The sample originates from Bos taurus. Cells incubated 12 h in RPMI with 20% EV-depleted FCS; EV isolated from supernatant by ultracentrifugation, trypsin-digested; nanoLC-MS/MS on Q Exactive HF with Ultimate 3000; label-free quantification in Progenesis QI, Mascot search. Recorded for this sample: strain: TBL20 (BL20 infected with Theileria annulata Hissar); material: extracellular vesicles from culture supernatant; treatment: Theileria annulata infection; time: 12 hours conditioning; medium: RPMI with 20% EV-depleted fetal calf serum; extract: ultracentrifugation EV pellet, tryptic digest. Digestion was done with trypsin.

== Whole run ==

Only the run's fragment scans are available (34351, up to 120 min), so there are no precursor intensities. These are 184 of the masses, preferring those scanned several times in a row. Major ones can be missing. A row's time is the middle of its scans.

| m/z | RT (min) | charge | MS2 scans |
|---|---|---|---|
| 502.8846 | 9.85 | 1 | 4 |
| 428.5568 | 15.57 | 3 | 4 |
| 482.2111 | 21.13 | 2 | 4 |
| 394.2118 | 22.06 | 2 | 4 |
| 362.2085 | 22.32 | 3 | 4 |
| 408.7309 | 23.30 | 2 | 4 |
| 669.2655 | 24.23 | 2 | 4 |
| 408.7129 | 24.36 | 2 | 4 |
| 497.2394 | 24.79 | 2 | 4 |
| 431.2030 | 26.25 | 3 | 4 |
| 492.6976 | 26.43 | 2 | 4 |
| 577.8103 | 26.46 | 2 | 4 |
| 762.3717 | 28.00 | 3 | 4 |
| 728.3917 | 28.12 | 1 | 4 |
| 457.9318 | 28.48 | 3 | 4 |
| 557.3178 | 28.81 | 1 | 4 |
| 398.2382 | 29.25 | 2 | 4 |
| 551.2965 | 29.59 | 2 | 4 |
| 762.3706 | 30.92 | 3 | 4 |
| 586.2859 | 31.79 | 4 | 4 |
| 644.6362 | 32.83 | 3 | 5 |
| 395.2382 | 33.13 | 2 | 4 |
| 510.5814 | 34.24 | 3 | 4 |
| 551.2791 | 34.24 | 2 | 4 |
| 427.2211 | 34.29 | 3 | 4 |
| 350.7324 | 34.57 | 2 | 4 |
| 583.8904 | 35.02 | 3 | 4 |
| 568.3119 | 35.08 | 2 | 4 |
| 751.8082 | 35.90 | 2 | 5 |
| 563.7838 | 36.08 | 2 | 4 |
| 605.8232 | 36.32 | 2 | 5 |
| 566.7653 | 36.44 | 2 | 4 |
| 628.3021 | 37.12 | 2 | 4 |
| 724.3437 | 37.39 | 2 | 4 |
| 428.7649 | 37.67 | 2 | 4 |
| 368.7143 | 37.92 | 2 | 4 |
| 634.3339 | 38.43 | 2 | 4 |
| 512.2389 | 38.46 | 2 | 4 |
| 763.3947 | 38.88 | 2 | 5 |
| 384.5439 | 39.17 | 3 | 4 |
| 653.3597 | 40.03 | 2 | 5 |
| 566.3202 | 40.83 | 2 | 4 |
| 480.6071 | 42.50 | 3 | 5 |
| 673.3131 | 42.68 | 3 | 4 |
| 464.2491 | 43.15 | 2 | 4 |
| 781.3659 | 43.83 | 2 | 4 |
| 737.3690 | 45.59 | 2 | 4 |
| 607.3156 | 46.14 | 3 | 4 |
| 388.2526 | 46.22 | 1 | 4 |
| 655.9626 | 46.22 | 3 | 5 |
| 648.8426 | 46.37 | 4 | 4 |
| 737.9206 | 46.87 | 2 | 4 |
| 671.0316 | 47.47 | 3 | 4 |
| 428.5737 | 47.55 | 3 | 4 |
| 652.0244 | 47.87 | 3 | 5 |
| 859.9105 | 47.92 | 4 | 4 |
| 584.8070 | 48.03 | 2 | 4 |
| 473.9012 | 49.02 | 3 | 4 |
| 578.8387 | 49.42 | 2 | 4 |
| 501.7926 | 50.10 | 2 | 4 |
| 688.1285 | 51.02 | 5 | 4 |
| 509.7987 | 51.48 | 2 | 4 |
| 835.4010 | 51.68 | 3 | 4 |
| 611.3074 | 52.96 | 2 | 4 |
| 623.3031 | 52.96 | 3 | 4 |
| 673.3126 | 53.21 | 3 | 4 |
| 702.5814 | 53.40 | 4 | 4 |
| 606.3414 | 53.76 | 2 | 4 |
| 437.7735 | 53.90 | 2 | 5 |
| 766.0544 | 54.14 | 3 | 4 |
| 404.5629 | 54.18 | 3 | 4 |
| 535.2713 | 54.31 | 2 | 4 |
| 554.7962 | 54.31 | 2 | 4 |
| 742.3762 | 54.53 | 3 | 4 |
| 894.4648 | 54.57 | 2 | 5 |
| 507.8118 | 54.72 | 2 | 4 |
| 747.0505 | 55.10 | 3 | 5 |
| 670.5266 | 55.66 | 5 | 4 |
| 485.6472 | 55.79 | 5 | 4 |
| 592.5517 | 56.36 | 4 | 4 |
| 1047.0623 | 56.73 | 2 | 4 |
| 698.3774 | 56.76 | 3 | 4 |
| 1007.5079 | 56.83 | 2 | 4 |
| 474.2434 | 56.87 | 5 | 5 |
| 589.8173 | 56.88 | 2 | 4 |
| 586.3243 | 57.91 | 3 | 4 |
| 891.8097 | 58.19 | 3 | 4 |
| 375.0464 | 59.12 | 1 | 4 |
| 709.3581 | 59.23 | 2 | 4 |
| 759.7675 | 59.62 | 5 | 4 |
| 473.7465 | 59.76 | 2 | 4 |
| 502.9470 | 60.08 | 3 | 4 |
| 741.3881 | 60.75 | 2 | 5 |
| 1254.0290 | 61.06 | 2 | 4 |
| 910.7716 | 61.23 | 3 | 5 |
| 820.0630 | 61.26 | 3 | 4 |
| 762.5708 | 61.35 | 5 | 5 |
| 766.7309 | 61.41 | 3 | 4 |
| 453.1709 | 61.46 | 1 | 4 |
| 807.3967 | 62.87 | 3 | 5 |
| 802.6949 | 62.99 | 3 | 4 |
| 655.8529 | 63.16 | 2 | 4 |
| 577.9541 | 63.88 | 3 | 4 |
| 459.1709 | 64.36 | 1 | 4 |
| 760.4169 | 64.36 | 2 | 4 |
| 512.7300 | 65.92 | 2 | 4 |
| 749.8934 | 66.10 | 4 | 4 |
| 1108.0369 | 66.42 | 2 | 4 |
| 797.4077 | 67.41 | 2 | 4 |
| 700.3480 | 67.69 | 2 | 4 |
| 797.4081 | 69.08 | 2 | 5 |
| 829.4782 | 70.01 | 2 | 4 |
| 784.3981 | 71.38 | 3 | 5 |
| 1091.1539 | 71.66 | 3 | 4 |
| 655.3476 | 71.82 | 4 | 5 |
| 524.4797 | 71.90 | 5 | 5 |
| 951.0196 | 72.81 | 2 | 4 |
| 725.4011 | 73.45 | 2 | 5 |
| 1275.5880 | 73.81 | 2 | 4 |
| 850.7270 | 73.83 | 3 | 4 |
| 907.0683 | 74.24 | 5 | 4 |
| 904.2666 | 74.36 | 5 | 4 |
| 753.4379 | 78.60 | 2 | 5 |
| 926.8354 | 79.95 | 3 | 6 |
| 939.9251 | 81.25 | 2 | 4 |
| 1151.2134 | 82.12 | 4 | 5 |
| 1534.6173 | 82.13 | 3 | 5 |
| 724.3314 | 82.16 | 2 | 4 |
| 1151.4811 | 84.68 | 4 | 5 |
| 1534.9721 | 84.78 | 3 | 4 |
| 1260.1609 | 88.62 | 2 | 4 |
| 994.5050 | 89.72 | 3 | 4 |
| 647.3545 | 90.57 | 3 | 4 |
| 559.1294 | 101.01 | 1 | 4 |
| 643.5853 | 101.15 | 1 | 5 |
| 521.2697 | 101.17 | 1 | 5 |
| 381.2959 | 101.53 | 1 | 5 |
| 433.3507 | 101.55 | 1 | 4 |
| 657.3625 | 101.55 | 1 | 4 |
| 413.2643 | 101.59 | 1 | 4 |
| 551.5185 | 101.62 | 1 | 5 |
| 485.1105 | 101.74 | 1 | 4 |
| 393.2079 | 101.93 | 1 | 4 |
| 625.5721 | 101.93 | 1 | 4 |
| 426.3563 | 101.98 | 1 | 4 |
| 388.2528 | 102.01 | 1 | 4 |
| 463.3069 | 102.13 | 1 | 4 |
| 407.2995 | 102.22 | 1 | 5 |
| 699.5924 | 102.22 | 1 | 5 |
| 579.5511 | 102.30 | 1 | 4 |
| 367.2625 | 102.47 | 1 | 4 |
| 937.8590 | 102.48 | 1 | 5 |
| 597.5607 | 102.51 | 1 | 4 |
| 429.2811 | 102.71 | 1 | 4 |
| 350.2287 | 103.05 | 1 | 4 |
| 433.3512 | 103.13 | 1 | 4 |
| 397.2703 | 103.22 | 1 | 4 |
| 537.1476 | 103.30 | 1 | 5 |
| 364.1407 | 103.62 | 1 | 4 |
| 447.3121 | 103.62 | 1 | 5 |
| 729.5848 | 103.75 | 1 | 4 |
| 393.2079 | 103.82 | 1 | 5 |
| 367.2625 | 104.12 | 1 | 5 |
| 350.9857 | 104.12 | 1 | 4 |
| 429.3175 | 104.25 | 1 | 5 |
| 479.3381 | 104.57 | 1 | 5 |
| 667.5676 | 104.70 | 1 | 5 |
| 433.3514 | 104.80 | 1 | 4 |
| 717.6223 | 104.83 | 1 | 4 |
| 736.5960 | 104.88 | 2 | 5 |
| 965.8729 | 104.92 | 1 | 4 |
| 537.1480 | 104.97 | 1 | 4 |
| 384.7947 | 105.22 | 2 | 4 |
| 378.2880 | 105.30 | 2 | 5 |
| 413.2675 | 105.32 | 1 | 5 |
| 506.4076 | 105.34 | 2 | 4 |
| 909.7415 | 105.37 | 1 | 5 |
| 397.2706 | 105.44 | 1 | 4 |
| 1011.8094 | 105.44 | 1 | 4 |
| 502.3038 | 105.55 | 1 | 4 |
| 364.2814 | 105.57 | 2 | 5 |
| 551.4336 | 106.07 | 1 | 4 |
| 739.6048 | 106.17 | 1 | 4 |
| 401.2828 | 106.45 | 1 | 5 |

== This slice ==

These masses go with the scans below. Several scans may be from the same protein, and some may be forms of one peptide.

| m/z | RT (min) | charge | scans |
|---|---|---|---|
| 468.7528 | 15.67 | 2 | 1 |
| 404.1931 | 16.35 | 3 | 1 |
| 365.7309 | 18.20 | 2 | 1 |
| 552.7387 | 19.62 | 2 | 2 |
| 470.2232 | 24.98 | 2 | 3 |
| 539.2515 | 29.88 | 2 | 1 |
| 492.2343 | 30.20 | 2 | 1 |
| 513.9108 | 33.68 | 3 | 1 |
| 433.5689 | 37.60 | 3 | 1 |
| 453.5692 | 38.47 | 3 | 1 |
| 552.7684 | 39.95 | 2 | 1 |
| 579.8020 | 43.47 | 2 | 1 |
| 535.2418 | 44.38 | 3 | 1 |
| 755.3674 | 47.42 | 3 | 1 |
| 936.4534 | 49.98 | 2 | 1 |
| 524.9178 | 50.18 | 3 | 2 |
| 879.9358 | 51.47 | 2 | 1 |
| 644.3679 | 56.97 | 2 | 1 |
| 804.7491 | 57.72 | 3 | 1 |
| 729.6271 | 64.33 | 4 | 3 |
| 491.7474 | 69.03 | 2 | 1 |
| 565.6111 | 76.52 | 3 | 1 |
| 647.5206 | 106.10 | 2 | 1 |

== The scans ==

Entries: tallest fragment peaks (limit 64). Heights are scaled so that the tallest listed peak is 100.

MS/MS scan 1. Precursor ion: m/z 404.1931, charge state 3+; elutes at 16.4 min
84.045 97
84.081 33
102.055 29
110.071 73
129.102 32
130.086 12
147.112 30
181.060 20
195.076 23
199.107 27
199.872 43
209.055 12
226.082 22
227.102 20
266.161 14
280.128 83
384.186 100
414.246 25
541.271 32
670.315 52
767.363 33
Candidates, best first:
1) ENVTPEEQHK (prob. 90%)
Fragment ions: 147.112 = y1, 767.363 = y6, 384.186 = y6^2, 129.102 = y1-H2O, 130.086 = y1-NH3, 266.161 = y2-H2O, 226.082 = b2-H2O, 102.055 = a1, 199.107 = internal TP, 227.102 = internal PE, 84.045 = imm(E-H2O), 84.081 = imm(K-NH3), 110.071 = imm(H)

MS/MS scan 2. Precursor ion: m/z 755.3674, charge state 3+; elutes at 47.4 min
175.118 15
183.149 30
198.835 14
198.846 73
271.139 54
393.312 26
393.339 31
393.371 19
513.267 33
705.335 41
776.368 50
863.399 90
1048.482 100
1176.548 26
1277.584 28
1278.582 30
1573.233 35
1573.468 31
Candidates, best first:
1) AAQLEPITYTQGQSAC(cam)EQIR (prob. 90%)
Fragment ions: 175.118 = y1, 705.335 = y5, 776.368 = y6, 863.399 = y7, 1048.482 = y9, 1176.548 = y10, 1277.584 = y11, 271.139 = b3, 513.267 = b5, 1278.582 = y11+i

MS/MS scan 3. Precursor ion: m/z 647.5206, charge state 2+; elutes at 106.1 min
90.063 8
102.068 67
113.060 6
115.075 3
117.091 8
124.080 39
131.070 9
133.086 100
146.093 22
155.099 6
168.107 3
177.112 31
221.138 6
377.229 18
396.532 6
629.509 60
Candidates, best first: no confident match

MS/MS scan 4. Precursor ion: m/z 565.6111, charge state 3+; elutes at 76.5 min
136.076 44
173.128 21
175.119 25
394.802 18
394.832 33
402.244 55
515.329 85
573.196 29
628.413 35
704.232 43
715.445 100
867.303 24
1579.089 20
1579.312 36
Candidates, best first:
1) MPC(cam)AEDYLSLILNR (prob. 99%)
Fragment ions: 175.119 = y1, 402.244 = y3, 515.329 = y4, 628.413 = y5, 715.445 = y6, 704.232 = b6, 867.303 = b7, 573.196 = internal PC(cam)AED, 136.076 = imm(Y)

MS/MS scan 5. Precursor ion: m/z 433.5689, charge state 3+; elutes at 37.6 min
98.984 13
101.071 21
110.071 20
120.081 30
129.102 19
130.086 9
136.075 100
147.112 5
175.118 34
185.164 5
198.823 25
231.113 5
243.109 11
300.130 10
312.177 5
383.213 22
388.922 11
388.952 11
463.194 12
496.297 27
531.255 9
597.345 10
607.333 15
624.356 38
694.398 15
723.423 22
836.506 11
Candidates, best first:
1) YGNQLVQLAHR (prob. 99%)
Fragment ions: 175.118 = y1, 312.177 = y2, 383.213 = y3, 496.297 = y4, 624.356 = y5, 723.423 = y6, 836.506 = y7, 463.194 = b4, 607.333 = y5-NH3, 243.109 = internal NQ, 300.130 = internal GNQ, 101.071 = imm(Q), 110.071 = imm(H), 136.075 = imm(Y)

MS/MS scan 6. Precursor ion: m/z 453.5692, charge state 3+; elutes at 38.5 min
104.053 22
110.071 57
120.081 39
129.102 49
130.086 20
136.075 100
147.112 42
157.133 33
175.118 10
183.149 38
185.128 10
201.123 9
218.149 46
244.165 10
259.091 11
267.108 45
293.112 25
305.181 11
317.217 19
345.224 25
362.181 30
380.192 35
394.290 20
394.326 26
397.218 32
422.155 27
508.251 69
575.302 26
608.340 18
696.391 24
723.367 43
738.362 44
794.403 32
Candidates, best first:
1) HEIQIYEEVAK (prob. 99%)
Fragment ions: 147.112 = y1, 218.149 = y2, 317.217 = y3, 575.302 = y5, 738.362 = y6, 267.108 = b2, 380.192 = b3, 508.251 = b4, 129.102 = y1-H2O, 130.086 = y1-NH3, 201.123 = y2-NH3, 362.181 = b3-H2O, 259.091 = internal EE, 293.112 = internal YE, 422.155 = internal YEE, 110.071 = imm(H), 136.075 = imm(Y)

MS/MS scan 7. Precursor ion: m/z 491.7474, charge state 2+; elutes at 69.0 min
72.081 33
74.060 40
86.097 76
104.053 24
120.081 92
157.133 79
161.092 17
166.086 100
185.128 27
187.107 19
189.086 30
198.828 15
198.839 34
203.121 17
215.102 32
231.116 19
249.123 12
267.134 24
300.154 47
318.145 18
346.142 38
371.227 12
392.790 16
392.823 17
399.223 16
Candidates, best first:
1) ALDVMVSTF (prob. 99%)
Fragment ions: 166.086 = y1, 267.134 = y2, 185.128 = b2, 300.154 = b3, 399.223 = b4, 249.123 = y2-H2O, 157.133 = a2, 371.227 = a4, 161.092 = internal ST-CO, 187.107 = internal VS, 189.086 = internal ST, 203.121 = internal VM-CO, 215.102 = internal DV, 231.116 = internal VM, 318.145 = internal MVS, 346.142 = internal DVM, 72.081 = imm(V), 74.060 = imm(T), 86.097 = imm(L/I), 104.053 = imm(M), 120.081 = imm(F)

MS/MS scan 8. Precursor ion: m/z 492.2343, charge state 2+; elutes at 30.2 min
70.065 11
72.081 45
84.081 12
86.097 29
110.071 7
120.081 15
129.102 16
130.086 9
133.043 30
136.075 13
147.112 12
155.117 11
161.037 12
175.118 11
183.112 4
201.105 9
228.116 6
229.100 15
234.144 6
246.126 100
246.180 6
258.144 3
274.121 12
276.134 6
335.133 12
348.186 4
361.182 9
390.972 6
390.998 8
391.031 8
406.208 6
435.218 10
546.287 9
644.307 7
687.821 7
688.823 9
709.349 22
Candidates, best first:
1) C(cam)LFQSNSK (prob. 85%)
2) something unlisted (prob. 15%)
Fragment ions: 147.112 = y1, 234.144 = y2, 348.186 = y3, 435.218 = y4, 274.121 = b2, 129.102 = y1-H2O, 130.086 = y1-NH3, 133.043 = a1, 246.126 = a2, 276.134 = internal FQ, 84.081 = imm(K-NH3), 86.097 = imm(L/I), 120.081 = imm(F)

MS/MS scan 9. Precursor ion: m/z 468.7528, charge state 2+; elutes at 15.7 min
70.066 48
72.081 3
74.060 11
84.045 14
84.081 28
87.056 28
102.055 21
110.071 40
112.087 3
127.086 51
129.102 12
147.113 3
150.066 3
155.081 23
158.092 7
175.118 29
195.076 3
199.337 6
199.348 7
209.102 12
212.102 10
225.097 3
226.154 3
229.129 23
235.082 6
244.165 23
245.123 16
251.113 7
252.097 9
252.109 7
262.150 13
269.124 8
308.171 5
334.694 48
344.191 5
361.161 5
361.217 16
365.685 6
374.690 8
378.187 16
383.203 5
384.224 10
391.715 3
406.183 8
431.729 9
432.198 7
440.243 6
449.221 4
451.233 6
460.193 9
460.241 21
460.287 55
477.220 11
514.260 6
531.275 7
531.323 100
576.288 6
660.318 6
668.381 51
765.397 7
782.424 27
Candidates, best first:
1) GPNHAVVSR (prob. 99%)
Fragment ions: 175.118 = y1, 262.150 = y2, 361.217 = y3, 460.287 = y4, 531.323 = y5, 668.381 = y6, 334.694 = y6^2, 782.424 = y7, 391.715 = y7^2, 440.243 = y8^2, 155.081 = b2, 269.124 = b3, 406.183 = b4, 477.220 = b5, 576.288 = b6, 158.092 = y1-NH3, 245.123 = y2-NH3, 344.191 = y3-NH3, 765.397 = y7-NH3, 383.203 = y7-NH3^2, 431.729 = y8-NH3^2, 251.113 = b3-H2O, 252.097 = b3-NH3, 460.193 = b5-NH3, 127.086 = a2, 378.187 = a4, 449.221 = a5, 460.241 = precursor-NH3^2, 209.102 = internal HA, 212.102 = internal PN, 252.109 = internal NH, 308.171 = internal HAV, 70.066 = imm(P), 72.081 = imm(V), 87.056 = imm(N), 110.071 = imm(H), 112.087 = imm(R-NH3)

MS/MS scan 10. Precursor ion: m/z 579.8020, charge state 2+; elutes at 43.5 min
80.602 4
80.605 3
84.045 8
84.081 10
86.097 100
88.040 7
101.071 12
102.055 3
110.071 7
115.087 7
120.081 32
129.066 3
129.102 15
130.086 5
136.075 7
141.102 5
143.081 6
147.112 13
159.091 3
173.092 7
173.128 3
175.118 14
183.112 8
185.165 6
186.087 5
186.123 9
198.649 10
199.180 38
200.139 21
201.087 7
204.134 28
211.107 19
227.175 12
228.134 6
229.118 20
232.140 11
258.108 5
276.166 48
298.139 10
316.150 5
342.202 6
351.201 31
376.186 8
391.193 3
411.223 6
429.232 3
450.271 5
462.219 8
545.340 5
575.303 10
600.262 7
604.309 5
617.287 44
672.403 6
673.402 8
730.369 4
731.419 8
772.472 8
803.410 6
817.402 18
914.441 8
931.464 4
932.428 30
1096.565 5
Candidates, best first:
1) LLDSLPEDTR (prob. 99%)
Fragment ions: 175.118 = y1, 276.166 = y2, 391.193 = y3, 617.287 = y5, 730.369 = y6, 817.402 = y7, 932.428 = y8, 227.175 = b2, 342.202 = b3, 429.232 = b4, 600.262 = y5-NH3, 411.223 = b4-H2O, 199.180 = a2, 229.118 = internal LD, 298.139 = internal LDS-H2O, 316.150 = internal LDS, 84.045 = imm(E-H2O), 86.097 = imm(L/I), 88.040 = imm(D), 102.055 = imm(E)

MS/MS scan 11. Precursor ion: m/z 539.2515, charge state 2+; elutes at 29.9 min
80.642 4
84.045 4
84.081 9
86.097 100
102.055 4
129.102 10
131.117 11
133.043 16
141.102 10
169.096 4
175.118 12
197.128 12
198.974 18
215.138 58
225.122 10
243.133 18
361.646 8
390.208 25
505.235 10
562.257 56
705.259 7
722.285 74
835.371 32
Candidates, best first:
1) ELLC(cam)GDNTR (prob. 99%)
Fragment ions: 175.118 = y1, 390.208 = y3, 505.235 = y4, 562.257 = y5, 722.285 = y6, 361.646 = y6^2, 835.371 = y7, 243.133 = b2, 705.259 = y6-NH3, 225.122 = b2-H2O, 102.055 = a1, 215.138 = a2, 84.045 = imm(E-H2O), 86.097 = imm(L/I), 133.043 = imm(C(cam))

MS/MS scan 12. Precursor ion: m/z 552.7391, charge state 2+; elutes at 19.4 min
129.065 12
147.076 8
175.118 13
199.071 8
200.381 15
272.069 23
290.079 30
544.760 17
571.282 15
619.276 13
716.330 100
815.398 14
Candidates, best first:
1) EC(cam)VPNSNER (prob. 99%)
Fragment ions: 175.118 = y1, 619.276 = y5, 716.330 = y6, 815.398 = y7, 290.079 = b2, 272.069 = b2-H2O

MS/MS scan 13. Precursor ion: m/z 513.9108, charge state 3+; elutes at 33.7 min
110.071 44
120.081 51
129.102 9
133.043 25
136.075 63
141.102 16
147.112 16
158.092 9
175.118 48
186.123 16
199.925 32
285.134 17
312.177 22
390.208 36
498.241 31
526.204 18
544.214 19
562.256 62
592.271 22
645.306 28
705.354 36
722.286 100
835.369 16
Against scan 11, the neutral mass is about 462.22 Da heavier. The peaks in common include that scan's y1, y3, y5, y6 and y7. Shifted by that mass: that scan's b2 to 705.354 (b5 here).
Candidates, best first:
1) (cam)-KNYELLC(cam)GDNTR (prob. 85%)
2) something unlisted (prob. 15%)
Fragment ions: 175.118 = y1, 390.208 = y3, 562.256 = y5, 722.286 = y6, 835.369 = y7, 186.123 = b1, 592.271 = b4, 705.354 = b5, 158.092 = y1-NH3, 133.043 = imm(C(cam)), 136.075 = imm(Y)

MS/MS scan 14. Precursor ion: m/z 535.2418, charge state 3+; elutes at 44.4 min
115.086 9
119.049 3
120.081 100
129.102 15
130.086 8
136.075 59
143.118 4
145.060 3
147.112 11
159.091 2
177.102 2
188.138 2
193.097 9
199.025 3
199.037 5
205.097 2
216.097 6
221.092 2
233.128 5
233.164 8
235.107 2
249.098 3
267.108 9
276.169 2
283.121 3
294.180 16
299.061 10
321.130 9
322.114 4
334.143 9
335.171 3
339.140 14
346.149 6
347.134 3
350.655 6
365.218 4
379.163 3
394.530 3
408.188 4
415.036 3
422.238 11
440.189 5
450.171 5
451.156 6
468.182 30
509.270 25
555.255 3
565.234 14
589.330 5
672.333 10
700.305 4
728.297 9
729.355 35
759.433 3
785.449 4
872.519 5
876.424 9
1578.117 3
Candidates, best first:
1) SNHEPYFGYSGAFK (prob. 99%)
Fragment ions: 147.112 = y1, 294.180 = y2, 365.218 = y3, 422.238 = y4, 509.270 = y5, 672.333 = y6, 729.355 = y7, 876.424 = y8, 339.140 = b3, 468.182 = b4, 565.234 = b5, 283.121 = b5^2, 728.297 = b6, 129.102 = y1-H2O, 130.086 = y1-NH3, 276.169 = y2-H2O, 321.130 = b3-H2O, 322.114 = b3-NH3, 450.171 = b4-H2O, 451.156 = b4-NH3, 440.189 = a4, 700.305 = a6, 145.060 = internal SG, 177.102 = internal FG-CO, 193.097 = internal GY-CO, 205.097 = internal FG, 216.097 = internal SGA, 221.092 = internal GY, 249.098 = internal HE-H2O, 267.108 = internal HE, 379.163 = internal YSGA, 408.188 = internal PYF, 120.081 = imm(F), 136.075 = imm(Y)

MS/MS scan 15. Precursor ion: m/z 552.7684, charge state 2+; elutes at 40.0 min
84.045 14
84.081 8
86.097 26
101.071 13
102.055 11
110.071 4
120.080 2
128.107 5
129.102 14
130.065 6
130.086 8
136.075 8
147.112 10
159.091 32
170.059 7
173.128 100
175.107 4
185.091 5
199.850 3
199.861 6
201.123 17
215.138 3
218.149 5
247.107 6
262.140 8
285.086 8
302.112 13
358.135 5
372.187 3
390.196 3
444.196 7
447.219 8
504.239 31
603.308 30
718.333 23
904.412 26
Candidates, best first:
1) TVWDVGGQDK (prob. 99%)
Fragment ions: 147.112 = y1, 262.140 = y2, 390.196 = y3, 447.219 = y4, 504.239 = y5, 603.308 = y6, 718.333 = y7, 904.412 = y8, 201.123 = b2, 129.102 = y1-H2O, 130.086 = y1-NH3, 372.187 = y3-H2O, 444.196 = y8-NH3^2, 173.128 = a2, 302.112 = internal WD, 358.135 = internal GGQD, 84.045 = imm(Q-NH3), 84.081 = imm(K-NH3), 101.071 = imm(Q), 159.091 = imm(W)

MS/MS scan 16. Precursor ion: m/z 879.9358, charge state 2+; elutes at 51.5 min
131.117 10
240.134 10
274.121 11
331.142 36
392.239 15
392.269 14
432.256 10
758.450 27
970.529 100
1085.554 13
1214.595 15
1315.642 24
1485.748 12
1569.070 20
Candidates, best first:
1) LC(cam)GLTEDPDVQVSGIR (prob. 99%)
Fragment ions: 432.256 = y4, 758.450 = y7, 970.529 = y9, 1085.554 = y10, 1214.595 = y11, 1315.642 = y12, 1485.748 = y14, 274.121 = b2, 331.142 = b3

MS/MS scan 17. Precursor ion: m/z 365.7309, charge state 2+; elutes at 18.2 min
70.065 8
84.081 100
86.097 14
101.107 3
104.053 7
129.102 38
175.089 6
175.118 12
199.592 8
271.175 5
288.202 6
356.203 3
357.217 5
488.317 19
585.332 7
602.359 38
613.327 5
Candidates, best first:
1) KSAVGLR (prob. 80%)
2) something unlisted (prob. 20%)
Fragment ions: 175.118 = y1, 288.202 = y2, 602.359 = y6, 271.175 = y2-NH3, 585.332 = y6-NH3, 101.107 = a1, 357.217 = precursor-NH3^2, 84.081 = imm(K-NH3), 86.097 = imm(L/I)

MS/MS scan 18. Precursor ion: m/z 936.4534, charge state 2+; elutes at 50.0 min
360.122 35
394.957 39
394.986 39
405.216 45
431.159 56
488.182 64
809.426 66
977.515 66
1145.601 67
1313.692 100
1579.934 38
Candidates, best first:
1) (ac)-MDAAGAPAPAPAPPAAPGSGR (prob. 90%)
Fragment ions: 809.426 = y9, 977.515 = y11, 1145.601 = y13, 1313.692 = y15, 360.122 = b3, 431.159 = b4, 488.182 = b5

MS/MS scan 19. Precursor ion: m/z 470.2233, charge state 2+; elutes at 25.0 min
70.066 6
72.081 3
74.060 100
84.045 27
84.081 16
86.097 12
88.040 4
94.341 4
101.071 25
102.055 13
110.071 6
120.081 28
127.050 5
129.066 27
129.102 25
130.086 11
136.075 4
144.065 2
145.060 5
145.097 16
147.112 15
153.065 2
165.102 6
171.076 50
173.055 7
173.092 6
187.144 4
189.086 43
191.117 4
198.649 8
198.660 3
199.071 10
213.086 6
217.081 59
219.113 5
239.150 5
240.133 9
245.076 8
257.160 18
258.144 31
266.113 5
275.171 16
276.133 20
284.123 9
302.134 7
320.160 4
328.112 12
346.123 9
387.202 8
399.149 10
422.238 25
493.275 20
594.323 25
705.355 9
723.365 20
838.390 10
Candidates, best first:
1) TDETAFQK (prob. 99%)
Fragment ions: 147.112 = y1, 275.171 = y2, 422.238 = y3, 493.275 = y4, 594.323 = y5, 723.365 = y6, 838.390 = y7, 217.081 = b2, 346.123 = b3, 129.102 = y1-H2O, 130.086 = y1-NH3, 257.160 = y2-H2O, 258.144 = y2-NH3, 705.355 = y6-H2O, 199.071 = b2-H2O, 328.112 = b3-H2O, 74.060 = a1, 189.086 = a2, 145.097 = internal TA-CO, 173.092 = internal TA, 191.117 = internal AF-CO, 219.113 = internal AF, 245.076 = internal DE, 276.133 = internal FQ, 284.123 = internal ETA-H2O, 302.134 = internal ETA, 320.160 = internal TAF, 84.045 = imm(E-H2O), 84.081 = imm(K-NH3), 88.040 = imm(D), 101.071 = imm(Q), 102.055 = imm(E), 120.081 = imm(F)

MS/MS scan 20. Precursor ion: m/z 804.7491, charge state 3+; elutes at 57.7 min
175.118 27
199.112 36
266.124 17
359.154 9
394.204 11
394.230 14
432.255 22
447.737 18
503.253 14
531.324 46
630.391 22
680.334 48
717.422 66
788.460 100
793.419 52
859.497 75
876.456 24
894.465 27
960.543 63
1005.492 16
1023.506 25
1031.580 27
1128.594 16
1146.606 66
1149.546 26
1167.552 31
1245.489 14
Candidates, best first:
1) HQATLELTESGVDATAASVVSVAR (prob. 99%)
Fragment ions: 175.118 = y1, 432.255 = y4, 531.324 = y5, 630.391 = y6, 717.422 = y7, 788.460 = y8, 859.497 = y9, 960.543 = y10, 1031.580 = y11, 1146.606 = y12, 266.124 = b2, 680.334 = b6, 793.419 = b7, 894.465 = b8, 447.737 = b8^2, 1023.506 = b9, 1167.552 = b11, 1128.594 = y12-H2O, 876.456 = b8-H2O, 1005.492 = b9-H2O, 503.253 = b9-H2O^2, 1149.546 = b11-H2O, 359.154 = internal SGVD

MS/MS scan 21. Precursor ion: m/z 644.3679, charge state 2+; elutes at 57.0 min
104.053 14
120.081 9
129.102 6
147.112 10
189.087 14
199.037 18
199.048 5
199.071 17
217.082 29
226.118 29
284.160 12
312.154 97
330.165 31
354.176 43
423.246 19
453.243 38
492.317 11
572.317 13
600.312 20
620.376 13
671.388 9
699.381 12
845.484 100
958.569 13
Candidates, best first:
1) DTIIPQQVFVK (prob. 99%)
Fragment ions: 147.112 = y1, 492.317 = y4, 620.376 = y5, 845.484 = y7, 423.246 = y7^2, 958.569 = y8, 217.082 = b2, 330.165 = b3, 129.102 = y1-H2O, 199.071 = b2-H2O, 312.154 = b3-H2O, 189.087 = a2, 226.118 = internal PQ, 354.176 = internal PQQ, 453.243 = internal PQQV, 600.312 = internal PQQVF, 699.381 = internal PQQVFV, 120.081 = imm(F)

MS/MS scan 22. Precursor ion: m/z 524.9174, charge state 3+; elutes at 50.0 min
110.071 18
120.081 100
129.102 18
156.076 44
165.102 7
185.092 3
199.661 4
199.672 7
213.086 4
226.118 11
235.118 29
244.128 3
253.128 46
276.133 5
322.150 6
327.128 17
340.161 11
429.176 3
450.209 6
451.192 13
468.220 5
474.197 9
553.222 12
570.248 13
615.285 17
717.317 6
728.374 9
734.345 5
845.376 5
Candidates, best first:
1) DKPDNFQLFQSPH (prob. 98%)
Fragment ions: 156.076 = y1, 253.128 = y2, 340.161 = y3, 468.220 = y4, 615.285 = y5, 728.374 = y6, 244.128 = b2, 570.248 = b5, 717.317 = b6, 845.376 = b7, 235.118 = y2-H2O, 322.150 = y3-H2O, 450.209 = y4-H2O, 451.192 = y4-NH3, 226.118 = b2-H2O, 553.222 = b5-NH3, 185.092 = internal SP, 213.086 = internal PD, 276.133 = internal FQ, 327.128 = internal PDN, 474.197 = internal PDNF, 110.071 = imm(H), 120.081 = imm(F)

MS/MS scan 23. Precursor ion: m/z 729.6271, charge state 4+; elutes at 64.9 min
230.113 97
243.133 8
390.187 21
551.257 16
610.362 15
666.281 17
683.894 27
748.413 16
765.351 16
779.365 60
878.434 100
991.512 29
Candidates, best first: no peptide assigned

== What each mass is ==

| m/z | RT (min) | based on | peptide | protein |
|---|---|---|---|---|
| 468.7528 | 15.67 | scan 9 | GPNHAVVSR | TF |
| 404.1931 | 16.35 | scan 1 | ENVTPEEQHK | Endopin 2B (Q5J801) (or a close relative) |
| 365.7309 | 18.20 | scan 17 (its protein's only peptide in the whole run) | KSAVGLR (uncertain) | FBLL1, if the peptide is right (rests on one peptide) |
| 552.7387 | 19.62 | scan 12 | EC(cam)VPNSNER | TF |
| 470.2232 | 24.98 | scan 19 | TDETAFQK | S100A4 |
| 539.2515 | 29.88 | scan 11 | ELLC(cam)GDNTR | TF |
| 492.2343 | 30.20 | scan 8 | C(cam)LFQSNSK | TF |
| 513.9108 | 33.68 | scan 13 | (cam)-KNYELLC(cam)GDNTR | TF |
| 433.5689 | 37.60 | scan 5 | YGNQLVQLAHR | MCM7 |
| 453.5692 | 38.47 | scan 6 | HEIQIYEEVAK | PALS2 |
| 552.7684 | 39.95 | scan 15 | TVWDVGGQDK | ARF4 (or a close relative) |
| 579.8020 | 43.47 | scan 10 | LLDSLPEDTR | Factor XIIa inhibitor (P50448) |
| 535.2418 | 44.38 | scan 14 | SNHEPYFGYSGAFK | TF |
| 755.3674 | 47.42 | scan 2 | AAQLEPITYTQGQSAC(cam)EQIR | RHOF |
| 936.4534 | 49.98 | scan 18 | (ac)-MDAAGAPAPAPAPPAAPGSGR | RHOF |
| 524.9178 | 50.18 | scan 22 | DKPDNFQLFQSPH | TF |
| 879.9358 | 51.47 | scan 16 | LC(cam)GLTEDPDVQVSGIR | Factor XIIa inhibitor (P50448) |
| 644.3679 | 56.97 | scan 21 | DTIIPQQVFVK | PALS2 |
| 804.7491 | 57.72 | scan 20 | HQATLELTESGVDATAASVVSVAR | Factor XIIa inhibitor (P50448) |
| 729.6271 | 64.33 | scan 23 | unassigned | - |
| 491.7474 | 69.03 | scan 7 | ALDVMVSTF | S100A4 |
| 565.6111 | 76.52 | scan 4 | MPC(cam)AEDYLSLILNR | a variant or close relative of ALB |
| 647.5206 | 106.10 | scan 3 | unassigned | - |

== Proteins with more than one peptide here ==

- Scans 2 and 18: 2 peptides of Rho-related GTP-binding protein RhoF (RHOF, Q3SZA1). These scans cover residues 1-21 and 151-170 of its 215 residues.
- Scans 6 and 21: 2 peptides of Protein associated with LIN7 2, MAGUK p55 family member (PALS2, F1MU05). These scans cover residues 365-375 and 476-486 of its 694 residues.
- Scans 7 and 19: 2 peptides of Protein S100-A4 (S100A4, P35466). These scans cover residues 8-16 and 50-57 of its 101 residues.
- Scans 8, 9, 11, 12, 13, 14 and 22: 7 peptides of Serotransferrin (TF, Q29443). These scans cover residues 203-216, 244-255, 300-312, 531-539, 608-616 and 646-653 of its 704 residues.
- Scans 10, 16 and 20: 3 peptides of Factor XIIa inhibitor (P50448). These scans cover residues 251-260 and 395-434 of its 468 residues.